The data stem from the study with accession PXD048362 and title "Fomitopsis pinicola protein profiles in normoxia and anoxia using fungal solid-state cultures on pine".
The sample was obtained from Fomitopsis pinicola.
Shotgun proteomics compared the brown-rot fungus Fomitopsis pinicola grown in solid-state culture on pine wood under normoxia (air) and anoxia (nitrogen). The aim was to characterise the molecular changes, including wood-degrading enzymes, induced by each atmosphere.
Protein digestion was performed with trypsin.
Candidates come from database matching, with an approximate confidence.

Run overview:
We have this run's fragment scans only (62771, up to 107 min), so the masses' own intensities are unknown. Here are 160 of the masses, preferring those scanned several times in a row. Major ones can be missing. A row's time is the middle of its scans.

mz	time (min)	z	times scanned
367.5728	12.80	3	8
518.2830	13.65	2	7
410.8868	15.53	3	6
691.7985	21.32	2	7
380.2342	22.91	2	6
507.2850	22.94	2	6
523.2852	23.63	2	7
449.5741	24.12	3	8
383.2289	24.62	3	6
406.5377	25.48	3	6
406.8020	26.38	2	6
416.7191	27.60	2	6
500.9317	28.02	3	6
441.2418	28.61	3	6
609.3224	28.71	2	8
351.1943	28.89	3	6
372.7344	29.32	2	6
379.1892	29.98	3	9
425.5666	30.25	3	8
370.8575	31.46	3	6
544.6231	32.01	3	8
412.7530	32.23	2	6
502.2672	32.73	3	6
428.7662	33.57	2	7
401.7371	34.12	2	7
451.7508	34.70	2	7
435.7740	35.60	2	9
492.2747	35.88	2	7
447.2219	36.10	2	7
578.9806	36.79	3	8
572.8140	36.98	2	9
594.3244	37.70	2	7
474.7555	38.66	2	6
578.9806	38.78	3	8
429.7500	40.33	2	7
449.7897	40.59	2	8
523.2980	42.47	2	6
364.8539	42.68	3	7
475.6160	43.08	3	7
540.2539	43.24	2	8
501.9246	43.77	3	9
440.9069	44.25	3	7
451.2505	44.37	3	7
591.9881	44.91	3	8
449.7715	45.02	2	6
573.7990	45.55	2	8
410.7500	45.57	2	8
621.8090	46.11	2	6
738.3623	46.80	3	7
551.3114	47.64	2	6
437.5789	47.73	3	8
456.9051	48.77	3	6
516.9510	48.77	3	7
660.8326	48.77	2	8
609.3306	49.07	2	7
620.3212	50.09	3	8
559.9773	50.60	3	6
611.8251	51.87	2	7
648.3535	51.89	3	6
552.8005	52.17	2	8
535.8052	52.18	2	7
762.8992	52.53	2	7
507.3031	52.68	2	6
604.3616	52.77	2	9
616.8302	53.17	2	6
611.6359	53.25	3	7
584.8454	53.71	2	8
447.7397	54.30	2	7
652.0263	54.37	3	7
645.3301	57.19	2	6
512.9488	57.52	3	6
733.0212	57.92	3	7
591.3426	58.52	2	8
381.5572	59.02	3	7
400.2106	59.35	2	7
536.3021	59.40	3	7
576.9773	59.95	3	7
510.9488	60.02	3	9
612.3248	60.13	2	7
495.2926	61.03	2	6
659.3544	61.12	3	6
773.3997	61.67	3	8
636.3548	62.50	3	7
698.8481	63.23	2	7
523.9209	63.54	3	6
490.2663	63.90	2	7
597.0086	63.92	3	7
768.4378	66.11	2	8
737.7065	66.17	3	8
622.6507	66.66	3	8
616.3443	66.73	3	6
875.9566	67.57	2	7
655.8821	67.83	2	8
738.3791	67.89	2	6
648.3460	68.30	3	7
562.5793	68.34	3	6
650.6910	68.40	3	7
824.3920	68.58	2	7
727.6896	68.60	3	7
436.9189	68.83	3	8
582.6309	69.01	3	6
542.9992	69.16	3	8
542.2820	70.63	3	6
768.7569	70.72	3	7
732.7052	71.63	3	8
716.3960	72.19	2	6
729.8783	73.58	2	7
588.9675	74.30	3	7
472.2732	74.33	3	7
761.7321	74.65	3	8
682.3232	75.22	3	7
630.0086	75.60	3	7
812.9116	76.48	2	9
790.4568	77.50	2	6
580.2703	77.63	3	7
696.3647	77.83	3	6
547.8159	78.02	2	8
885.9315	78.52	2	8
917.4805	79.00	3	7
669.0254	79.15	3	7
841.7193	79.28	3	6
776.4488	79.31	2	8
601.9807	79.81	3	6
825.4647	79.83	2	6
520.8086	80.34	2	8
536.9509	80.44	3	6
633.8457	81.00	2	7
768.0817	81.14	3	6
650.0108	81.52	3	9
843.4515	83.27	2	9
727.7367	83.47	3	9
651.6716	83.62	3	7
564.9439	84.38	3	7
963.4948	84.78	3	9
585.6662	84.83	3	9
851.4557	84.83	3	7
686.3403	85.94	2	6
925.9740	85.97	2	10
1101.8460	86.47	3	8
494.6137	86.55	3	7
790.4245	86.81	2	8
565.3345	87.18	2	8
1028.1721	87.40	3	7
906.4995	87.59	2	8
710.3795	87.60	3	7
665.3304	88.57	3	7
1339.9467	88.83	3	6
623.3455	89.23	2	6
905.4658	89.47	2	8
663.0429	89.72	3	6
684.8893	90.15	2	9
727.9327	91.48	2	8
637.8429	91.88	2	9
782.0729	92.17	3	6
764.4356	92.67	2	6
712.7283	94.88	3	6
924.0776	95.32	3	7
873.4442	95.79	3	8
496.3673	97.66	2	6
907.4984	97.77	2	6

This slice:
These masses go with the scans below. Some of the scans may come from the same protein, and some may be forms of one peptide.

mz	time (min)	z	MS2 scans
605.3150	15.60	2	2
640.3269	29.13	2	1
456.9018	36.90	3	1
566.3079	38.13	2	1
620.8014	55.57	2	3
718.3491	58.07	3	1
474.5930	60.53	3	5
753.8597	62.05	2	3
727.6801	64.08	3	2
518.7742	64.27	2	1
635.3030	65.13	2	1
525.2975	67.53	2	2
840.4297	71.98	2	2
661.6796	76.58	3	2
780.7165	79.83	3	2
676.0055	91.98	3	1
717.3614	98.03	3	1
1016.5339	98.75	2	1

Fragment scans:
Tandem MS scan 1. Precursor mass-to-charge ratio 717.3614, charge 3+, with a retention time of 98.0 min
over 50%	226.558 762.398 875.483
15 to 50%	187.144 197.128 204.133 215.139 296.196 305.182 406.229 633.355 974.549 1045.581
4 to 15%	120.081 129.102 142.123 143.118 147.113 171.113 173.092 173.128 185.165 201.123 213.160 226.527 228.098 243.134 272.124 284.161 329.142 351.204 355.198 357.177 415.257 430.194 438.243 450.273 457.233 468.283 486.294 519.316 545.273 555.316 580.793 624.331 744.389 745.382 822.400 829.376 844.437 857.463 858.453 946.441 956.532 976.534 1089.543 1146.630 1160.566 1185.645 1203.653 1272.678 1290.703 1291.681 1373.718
Best candidate: GVDVVAVVAANDAFVM(ox)SGWAR
Estimated confidence: 60%
From: Putative peroxiredoxin (FOMPIDRAFT_1169842, S8DNX1, Fomitopsis schrenkii), if the peptide is right
Fragment ions: 120.081 -> F immonium; 129.102 -> a2; 272.124 -> b3; 822.400 -> y7

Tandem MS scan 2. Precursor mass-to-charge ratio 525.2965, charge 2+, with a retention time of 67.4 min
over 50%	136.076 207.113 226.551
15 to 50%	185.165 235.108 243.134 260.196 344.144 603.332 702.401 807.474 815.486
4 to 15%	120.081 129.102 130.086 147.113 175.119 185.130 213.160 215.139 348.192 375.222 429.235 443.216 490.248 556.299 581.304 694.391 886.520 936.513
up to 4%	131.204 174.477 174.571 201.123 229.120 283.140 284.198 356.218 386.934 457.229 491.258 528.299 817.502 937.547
Best candidate: YALVLDDLK
Estimated confidence: 99%
From: Putative peroxiredoxin (FOMPIDRAFT_1169842, S8DNX1, Fomitopsis schrenkii)
Fragment ions: 129.102 -> y1-H2O; 130.086 -> y1-NH3; 136.076 -> Y immonium; 147.113 -> y1; 185.130 -> internal AL; 185.165 -> internal LV-CO; 201.123 -> internal LD-CO; 207.113 -> a2; 213.160 -> internal LV; 229.120 -> internal LD; 235.108 -> b2; 260.196 -> y2; 284.198 -> internal ALV; 344.144 -> internal LDD; 348.192 -> b3; 375.222 -> y3; 457.229 -> internal LDDL; 490.248 -> y4; 603.332 -> y5; 702.401 -> y6; 815.486 -> y7; 886.520 -> y8

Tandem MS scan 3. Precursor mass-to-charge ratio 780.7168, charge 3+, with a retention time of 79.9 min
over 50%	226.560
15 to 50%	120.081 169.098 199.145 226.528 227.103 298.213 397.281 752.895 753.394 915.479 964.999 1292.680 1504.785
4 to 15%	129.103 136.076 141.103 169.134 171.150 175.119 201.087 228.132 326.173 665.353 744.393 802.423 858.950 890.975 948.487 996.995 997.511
Best candidate: not identified

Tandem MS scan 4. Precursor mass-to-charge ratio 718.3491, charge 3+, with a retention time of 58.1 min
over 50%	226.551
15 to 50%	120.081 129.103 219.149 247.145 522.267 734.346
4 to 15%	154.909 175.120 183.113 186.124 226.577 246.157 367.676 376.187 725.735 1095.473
Best candidate: FVELKQEIANSC(cam)PDFEAR
Estimated confidence: 90%
From: DUF1479-domain-containing protein (FOMPIDRAFT_1027188, S8ERG6, Fomitopsis schrenkii)
Fragment ions: 120.081 -> F immonium; 175.120 -> y1; 219.149 -> a2; 246.157 -> y2; 247.145 -> b2; 367.676 -> y6++; 376.187 -> b3; 522.267 -> y4; 734.346 -> y6

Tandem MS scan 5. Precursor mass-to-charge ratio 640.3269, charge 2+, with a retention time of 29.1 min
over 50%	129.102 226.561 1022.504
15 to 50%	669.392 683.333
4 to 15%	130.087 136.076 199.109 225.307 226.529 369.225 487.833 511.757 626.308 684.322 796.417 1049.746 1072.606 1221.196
Best candidate: (ac)-SKPELGPC(cam)PPR
Estimated confidence: 99%
From: DUF1479-domain-containing protein (FOMPIDRAFT_1027188, S8ERG6, Fomitopsis schrenkii)
Fragment ions: 369.225 -> y3; 511.757 -> y9++; 626.308 -> y5; 683.333 -> y6; 796.417 -> y7; 1022.504 -> y9

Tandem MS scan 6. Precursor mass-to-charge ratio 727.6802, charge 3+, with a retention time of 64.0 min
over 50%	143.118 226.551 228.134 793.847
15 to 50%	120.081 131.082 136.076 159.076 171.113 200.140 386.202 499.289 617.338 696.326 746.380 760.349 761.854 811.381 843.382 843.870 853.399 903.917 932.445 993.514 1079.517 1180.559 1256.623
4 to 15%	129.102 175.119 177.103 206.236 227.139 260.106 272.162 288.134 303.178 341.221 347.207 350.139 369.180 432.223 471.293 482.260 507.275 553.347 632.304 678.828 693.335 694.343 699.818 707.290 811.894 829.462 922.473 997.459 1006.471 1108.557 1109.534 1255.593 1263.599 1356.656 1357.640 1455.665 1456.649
Best candidate: AVGFTGEYTFDATKADGQFR
Estimated confidence: 99%
From: GDP-L-fucose synthase (FOMPIDRAFT_1122425, S8E779, Fomitopsis schrenkii)
Fragment ions: 120.081 -> F immonium; 136.076 -> Y immonium; 143.118 -> a2; 171.113 -> b2; 175.119 -> y1; 200.140 -> a3; 228.134 -> b3; 507.275 -> y4; 678.828 -> y12++; 693.335 -> y6; 760.349 -> y13++; 853.399 -> y15++; 903.917 -> y16++; 922.473 -> y8; 993.514 -> y9; 997.459 -> y18-NH3++; 1108.557 -> y10; 1255.593 -> y11; 1356.656 -> y12

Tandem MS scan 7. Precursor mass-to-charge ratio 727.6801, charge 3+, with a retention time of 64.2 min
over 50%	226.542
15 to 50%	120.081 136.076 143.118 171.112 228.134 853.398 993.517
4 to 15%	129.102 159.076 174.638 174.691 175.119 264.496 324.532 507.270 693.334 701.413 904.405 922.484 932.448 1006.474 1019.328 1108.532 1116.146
The same precursor as scan 6 and at about the same time. Recurring here: that scan's b2, b3, y1, y4, y6, y8, y9 and y15++.
Best candidate: AVGFTGEYTFDATKADGQFR
Estimated confidence: 90%
From: GDP-L-fucose synthase (FOMPIDRAFT_1122425, S8E779, Fomitopsis schrenkii)
Fragment ions: 120.081 -> F immonium; 136.076 -> Y immonium; 143.118 -> a2; 159.076 -> internal TG; 171.112 -> b2; 175.119 -> y1; 228.134 -> b3; 507.270 -> y4; 693.334 -> y6; 853.398 -> y15++; 922.484 -> y8; 993.517 -> y9; 1108.532 -> y10

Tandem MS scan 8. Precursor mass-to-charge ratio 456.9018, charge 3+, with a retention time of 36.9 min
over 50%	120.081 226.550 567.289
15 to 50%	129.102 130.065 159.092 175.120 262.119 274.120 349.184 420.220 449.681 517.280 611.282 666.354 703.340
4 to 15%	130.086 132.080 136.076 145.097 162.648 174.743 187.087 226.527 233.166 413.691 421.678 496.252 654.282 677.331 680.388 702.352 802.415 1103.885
Best candidate: KTGETWVFASSR
Estimated confidence: 90%
From: GDP-L-fucose synthase (FOMPIDRAFT_1122425, S8E779, Fomitopsis schrenkii)
Fragment ions: 120.081 -> F immonium; 159.092 -> W immonium; 175.120 -> y1; 349.184 -> y3; 420.220 -> y4; 567.289 -> y5; 666.354 -> y6; 703.340 -> b6; 802.415 -> b7

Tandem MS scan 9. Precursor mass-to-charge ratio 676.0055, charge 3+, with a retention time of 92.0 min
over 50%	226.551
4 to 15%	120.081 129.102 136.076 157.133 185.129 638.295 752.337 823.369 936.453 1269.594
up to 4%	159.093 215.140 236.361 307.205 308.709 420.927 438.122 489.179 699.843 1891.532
Best candidate: ALDETVKWFLANYDNAR
Estimated confidence: 90%
From: GDP-L-fucose synthase (FOMPIDRAFT_1122425, S8E779, Fomitopsis schrenkii)
Fragment ions: 120.081 -> F immonium; 136.076 -> Y immonium; 157.133 -> a2; 159.093 -> W immonium; 185.129 -> b2; 638.295 -> y5; 752.337 -> y6; 823.369 -> y7; 936.453 -> y8; 1269.594 -> y10

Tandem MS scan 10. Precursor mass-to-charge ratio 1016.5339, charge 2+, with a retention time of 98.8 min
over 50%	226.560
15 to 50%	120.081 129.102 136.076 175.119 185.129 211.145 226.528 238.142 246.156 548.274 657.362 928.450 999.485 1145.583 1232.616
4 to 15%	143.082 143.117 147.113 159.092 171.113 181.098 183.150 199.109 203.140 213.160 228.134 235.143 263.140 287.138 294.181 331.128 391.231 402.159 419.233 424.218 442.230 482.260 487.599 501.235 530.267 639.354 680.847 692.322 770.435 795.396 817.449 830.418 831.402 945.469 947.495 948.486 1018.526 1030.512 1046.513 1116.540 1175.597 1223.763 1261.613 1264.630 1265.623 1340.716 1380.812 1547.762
Best candidate: YVGVEPGSGVTVSGADAVLAAL
Estimated confidence: 90%
From: Putative peroxiredoxin (FOMPIDRAFT_1169842, S8DNX1, Fomitopsis schrenkii)
Fragment ions: 136.076 -> Y immonium; 185.129 -> y2-H2O; 203.140 -> y2; 235.143 -> a2; 263.140 -> b2; 331.128 -> internal SGAD; 419.233 -> b4; 530.267 -> b5-H2O; 548.274 -> b5; 945.469 -> b10; 1018.526 -> a11; 1046.513 -> b11; 1145.583 -> b12; 1232.616 -> b13

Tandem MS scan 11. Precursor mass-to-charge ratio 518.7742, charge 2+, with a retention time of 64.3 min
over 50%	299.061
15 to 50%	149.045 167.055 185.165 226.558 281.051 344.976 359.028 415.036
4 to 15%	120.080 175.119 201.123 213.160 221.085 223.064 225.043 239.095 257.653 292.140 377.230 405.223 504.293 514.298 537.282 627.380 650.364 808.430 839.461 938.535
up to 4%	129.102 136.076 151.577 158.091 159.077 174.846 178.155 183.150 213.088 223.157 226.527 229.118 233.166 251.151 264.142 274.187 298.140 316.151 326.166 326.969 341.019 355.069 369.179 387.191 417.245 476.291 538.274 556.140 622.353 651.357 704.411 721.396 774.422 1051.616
Best candidate: DLSAIGFGTR
Estimated confidence: 90%
From: Putative peroxiredoxin (FOMPIDRAFT_1169842, S8DNX1, Fomitopsis schrenkii)
Fragment ions: 120.080 -> F immonium; 158.091 -> y1-NH3; 175.119 -> y1; 201.123 -> a2; 229.118 -> b2; 298.140 -> b3-H2O; 316.151 -> b3; 369.179 -> b4-H2O; 387.191 -> b4; 537.282 -> y5; 650.364 -> y6; 721.396 -> y7; 808.430 -> y8
Probable second peptide in the scan: VLPGHIVPDIPLER, charge 3, m/z 518.97; its peaks: 213.160 -> b2; 417.245 -> y3; 504.293 -> b5; 514.298 -> y4; 627.380 -> y5; 839.461 -> y7; 938.535 -> y8; 1051.616 -> y9

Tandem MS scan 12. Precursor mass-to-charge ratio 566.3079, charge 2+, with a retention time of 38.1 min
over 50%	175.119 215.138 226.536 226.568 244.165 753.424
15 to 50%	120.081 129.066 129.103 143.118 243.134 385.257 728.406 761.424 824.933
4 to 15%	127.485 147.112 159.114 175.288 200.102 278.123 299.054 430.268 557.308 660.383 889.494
Best candidate: LEQTMVSVPK
Estimated confidence: 99%
From: DUF1479-domain-containing protein (FOMPIDRAFT_1027188, S8ERG6, Fomitopsis schrenkii)
Fragment ions: 129.103 -> y1-H2O; 147.112 -> y1; 215.138 -> a2; 243.134 -> b2; 244.165 -> y2; 430.268 -> y4; 557.308 -> precursor-H2O++; 660.383 -> y6; 761.424 -> y7; 889.494 -> y8

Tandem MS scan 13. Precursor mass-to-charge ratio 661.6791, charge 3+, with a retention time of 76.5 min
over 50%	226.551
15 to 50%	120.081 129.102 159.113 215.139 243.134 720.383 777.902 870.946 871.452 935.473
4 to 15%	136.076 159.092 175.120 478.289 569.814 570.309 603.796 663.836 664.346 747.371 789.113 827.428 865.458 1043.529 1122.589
Best candidate: IESVDLSTPLTYADRFR
Estimated confidence: 99%
From: DUF1479-domain-containing protein (FOMPIDRAFT_1027188, S8ERG6, Fomitopsis schrenkii)
Fragment ions: 120.081 -> F immonium; 136.076 -> Y immonium; 175.120 -> y1; 215.139 -> a2; 243.134 -> b2; 478.289 -> y3; 569.814 -> y9++; 663.836 -> y11++; 664.346 -> y5; 720.383 -> y12++; 777.902 -> y13++; 827.428 -> y6; 870.946 -> y15++; 871.452 -> y15++ isotope; 935.473 -> y16++

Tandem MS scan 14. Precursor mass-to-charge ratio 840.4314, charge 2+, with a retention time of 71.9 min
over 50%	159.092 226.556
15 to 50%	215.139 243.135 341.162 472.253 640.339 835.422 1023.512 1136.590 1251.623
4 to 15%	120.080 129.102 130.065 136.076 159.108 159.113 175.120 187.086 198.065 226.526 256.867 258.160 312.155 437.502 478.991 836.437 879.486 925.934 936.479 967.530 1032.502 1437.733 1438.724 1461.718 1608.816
Best candidate: IESVDLSTPLTYADR
Estimated confidence: 99%
From: DUF1479-domain-containing protein (FOMPIDRAFT_1027188, S8ERG6, Fomitopsis schrenkii)
Fragment ions: 136.076 -> Y immonium; 175.120 -> y1; 215.139 -> a2; 243.135 -> b2; 312.155 -> b3-H2O; 835.422 -> y7; 936.479 -> y8; 1023.512 -> y9; 1136.590 -> y10; 1251.623 -> y11; 1437.733 -> y13; 1438.724 -> y13 isotope

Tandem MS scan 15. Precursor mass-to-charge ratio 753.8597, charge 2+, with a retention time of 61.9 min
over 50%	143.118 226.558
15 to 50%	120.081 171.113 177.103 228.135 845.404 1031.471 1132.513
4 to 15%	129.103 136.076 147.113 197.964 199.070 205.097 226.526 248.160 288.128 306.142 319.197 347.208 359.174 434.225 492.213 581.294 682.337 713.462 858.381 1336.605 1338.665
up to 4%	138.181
Against scan 7, this peptide measures about 674.31 Da lighter. Recurring here: scan 7's b2 and b3. Moved by the same mass: scan 7's y9 to 319.197 (y3 here), y10 to 434.225 (y4 here).
Best candidate: AVGFTGEYTFDATK
Estimated confidence: 99%
From: GDP-L-fucose synthase (FOMPIDRAFT_1122425, S8E779, Fomitopsis schrenkii)
Fragment ions: 120.081 -> F immonium; 129.103 -> y1-H2O; 136.076 -> Y immonium; 143.118 -> a2; 147.113 -> y1; 171.113 -> b2; 177.103 -> internal GF-CO; 205.097 -> internal GF; 228.135 -> b3; 248.160 -> y2; 306.142 -> internal GFT; 319.197 -> y3; 434.225 -> y4; 581.294 -> y5; 682.337 -> y6; 845.404 -> y7; 1031.471 -> y9; 1132.513 -> y10; 1336.605 -> y12

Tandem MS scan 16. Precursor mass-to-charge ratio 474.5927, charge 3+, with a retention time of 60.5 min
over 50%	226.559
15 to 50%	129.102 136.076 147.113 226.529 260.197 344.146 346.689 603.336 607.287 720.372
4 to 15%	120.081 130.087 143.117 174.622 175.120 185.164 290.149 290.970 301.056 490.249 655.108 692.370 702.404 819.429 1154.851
Against scan 2, the neutral mass is about 372.18 Da heavier. Recurring here: scan 2's y1, y2, y4, y5 and y6. Moved by the same mass: that scan's b2 to 607.287 (b5 here), b3 to 720.372 (b6 here).
Best candidate: TDRYALVLDDLK
Estimated confidence: 99%
From: Putative peroxiredoxin (FOMPIDRAFT_1169842, S8DNX1, Fomitopsis schrenkii)
Fragment ions: 129.102 -> y1-H2O; 130.087 -> y1-NH3; 136.076 -> Y immonium; 147.113 -> y1; 260.197 -> y2; 344.146 -> internal LDD; 490.249 -> y4; 603.336 -> y5; 607.287 -> b5; 692.370 -> a6; 702.404 -> y6; 720.372 -> b6; 819.429 -> b7

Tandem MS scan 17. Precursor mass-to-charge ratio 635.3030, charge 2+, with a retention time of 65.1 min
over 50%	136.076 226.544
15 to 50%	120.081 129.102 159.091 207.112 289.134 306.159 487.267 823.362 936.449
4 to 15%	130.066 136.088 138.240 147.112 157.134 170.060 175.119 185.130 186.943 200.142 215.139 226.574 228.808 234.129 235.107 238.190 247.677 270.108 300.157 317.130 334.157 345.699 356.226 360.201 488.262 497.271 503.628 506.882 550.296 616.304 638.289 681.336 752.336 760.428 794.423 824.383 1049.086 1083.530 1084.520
Relative to scan 9, this peptide measures about 756.40 Da lighter. The peaks in common include that scan's y5, y6, y7 and y8.
Best candidate: WFLANYDNAR
Estimated confidence: 99%
From: GDP-L-fucose synthase (FOMPIDRAFT_1122425, S8E779, Fomitopsis schrenkii)
Fragment ions: 120.081 -> F immonium; 136.076 -> Y immonium; 157.134 -> internal LA-CO; 159.091 -> W immonium; 175.119 -> y1; 185.130 -> internal LA; 306.159 -> a2; 334.157 -> b2; 360.201 -> y3; 638.289 -> y5; 752.336 -> y6; 823.362 -> y7; 936.449 -> y8; 1083.530 -> y9

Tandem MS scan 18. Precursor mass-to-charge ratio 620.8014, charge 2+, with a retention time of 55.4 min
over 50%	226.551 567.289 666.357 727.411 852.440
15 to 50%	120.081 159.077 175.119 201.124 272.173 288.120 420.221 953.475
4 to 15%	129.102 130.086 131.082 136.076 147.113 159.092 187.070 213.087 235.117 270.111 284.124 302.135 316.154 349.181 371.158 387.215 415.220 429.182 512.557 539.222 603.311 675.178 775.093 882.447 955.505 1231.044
Against scan 8, this peptide measures about 128.10 Da lighter. Shared peaks include that scan's y1, y3, y4, y5 and y6.
Best candidate: TGETWVFASSR
Estimated confidence: 99%
From: GDP-L-fucose synthase (FOMPIDRAFT_1122425, S8E779, Fomitopsis schrenkii)
Fragment ions: 120.081 -> F immonium; 131.082 -> a2; 159.077 -> b2; 159.092 -> W immonium; 175.119 -> y1; 187.070 -> internal GE; 270.111 -> b3-H2O; 288.120 -> b3; 349.181 -> y3; 371.158 -> b4-H2O; 420.221 -> y4; 567.289 -> y5; 666.357 -> y6; 852.440 -> y7

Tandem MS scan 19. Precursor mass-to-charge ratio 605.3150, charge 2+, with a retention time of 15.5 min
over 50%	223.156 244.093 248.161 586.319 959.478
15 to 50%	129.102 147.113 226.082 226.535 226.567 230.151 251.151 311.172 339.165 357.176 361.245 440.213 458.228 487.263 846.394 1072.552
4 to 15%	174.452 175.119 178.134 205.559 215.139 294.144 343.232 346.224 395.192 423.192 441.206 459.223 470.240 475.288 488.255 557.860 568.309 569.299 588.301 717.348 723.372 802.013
Best candidate: HIIETEPAGSR
Estimated confidence: 99%
From: GDP-L-fucose synthase (FOMPIDRAFT_1122425, S8E779, Fomitopsis schrenkii)
Fragment ions: 175.119 -> y1; 223.156 -> a2; 251.151 -> b2; 346.224 -> b3-H2O; 470.240 -> y5-NH3; 487.263 -> y5; 717.348 -> y7; 723.372 -> b6; 846.394 -> y8; 959.478 -> y9; 1072.552 -> y10

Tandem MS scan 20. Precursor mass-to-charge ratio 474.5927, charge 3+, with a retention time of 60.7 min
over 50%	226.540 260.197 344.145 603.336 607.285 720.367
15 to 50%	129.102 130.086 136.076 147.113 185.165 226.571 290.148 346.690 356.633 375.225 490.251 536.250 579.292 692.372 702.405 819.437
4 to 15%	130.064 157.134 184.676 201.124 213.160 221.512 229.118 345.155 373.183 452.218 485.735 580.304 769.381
The same precursor as scan 16 and at about the same time. The peaks in common include that scan's b5, b6, b7, y1, y2, y4, y5 and y6.
Best candidate: TDRYALVLDDLK
Estimated confidence: 99%
From: Putative peroxiredoxin (FOMPIDRAFT_1169842, S8DNX1, Fomitopsis schrenkii)
Fragment ions: 129.102 -> y1-H2O; 130.086 -> y1-NH3; 136.076 -> Y immonium; 147.113 -> y1; 185.165 -> internal LV-CO; 201.124 -> internal LD-CO; 213.160 -> internal LV; 229.118 -> internal LD; 260.197 -> y2; 344.145 -> internal LDD; 373.183 -> b3; 375.225 -> y3; 490.251 -> y4; 536.250 -> b4; 579.292 -> a5; 603.336 -> y5; 607.285 -> b5; 692.372 -> a6; 702.405 -> y6; 720.367 -> b6; 819.437 -> b7

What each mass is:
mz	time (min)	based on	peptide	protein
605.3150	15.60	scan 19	HIIETEPAGSR	GDP-L-fucose synthase (S8E779)
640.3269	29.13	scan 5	(ac)-SKPELGPC(cam)PPR	DUF1479-domain-containing protein (S8ERG6)
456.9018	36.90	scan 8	KTGETWVFASSR	GDP-L-fucose synthase (S8E779)
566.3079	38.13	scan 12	LEQTMVSVPK	DUF1479-domain-containing protein (S8ERG6)
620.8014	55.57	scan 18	TGETWVFASSR	GDP-L-fucose synthase (S8E779)
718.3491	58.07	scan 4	FVELKQEIANSC(cam)PDFEAR	DUF1479-domain-containing protein (S8ERG6)
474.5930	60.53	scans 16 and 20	TDRYALVLDDLK	Putative peroxiredoxin (S8DNX1)
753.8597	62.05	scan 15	AVGFTGEYTFDATK	GDP-L-fucose synthase (S8E779)
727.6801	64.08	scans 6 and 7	AVGFTGEYTFDATKADGQFR	GDP-L-fucose synthase (S8E779)
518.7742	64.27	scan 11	DLSAIGFGTR	Putative peroxiredoxin (S8DNX1)
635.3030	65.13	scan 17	WFLANYDNAR	GDP-L-fucose synthase (S8E779)
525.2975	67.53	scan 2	YALVLDDLK	Putative peroxiredoxin (S8DNX1)
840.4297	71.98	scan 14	IESVDLSTPLTYADR	DUF1479-domain-containing protein (S8ERG6)
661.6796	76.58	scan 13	IESVDLSTPLTYADRFR	DUF1479-domain-containing protein (S8ERG6)
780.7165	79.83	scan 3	not assigned	-
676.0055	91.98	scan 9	ALDETVKWFLANYDNAR	GDP-L-fucose synthase (S8E779)
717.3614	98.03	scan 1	GVDVVAVVAANDAFVM(ox)SGWAR (uncertain)	Putative peroxiredoxin (S8DNX1), if the peptide is right
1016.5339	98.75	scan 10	YVGVEPGSGVTVSGADAVLAAL	Putative peroxiredoxin (S8DNX1)

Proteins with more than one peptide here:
- Scans 2, 10, 11, 16 and 20: 4 peptides of Putative peroxiredoxin (FOMPIDRAFT_1169842, S8DNX1, Fomitopsis schrenkii). These scans cover residues 126-147 and 150-171 of its 171 residues. Scan 1 may belong here too.
- Scans 4, 5, 12, 13 and 14: 5 peptides of DUF1479-domain-containing protein (FOMPIDRAFT_1027188, S8ERG6, Fomitopsis schrenkii). These scans cover residues 2-30, 157-173 and 328-337 of its 432 residues.
- Scans 6, 7, 8, 9, 15, 17, 18 and 19: 7 peptides of GDP-L-fucose synthase (FOMPIDRAFT_1122425, S8E779, Fomitopsis schrenkii). These scans cover residues 21-31, 35-46, 264-283 and 306-322 of its 332 residues.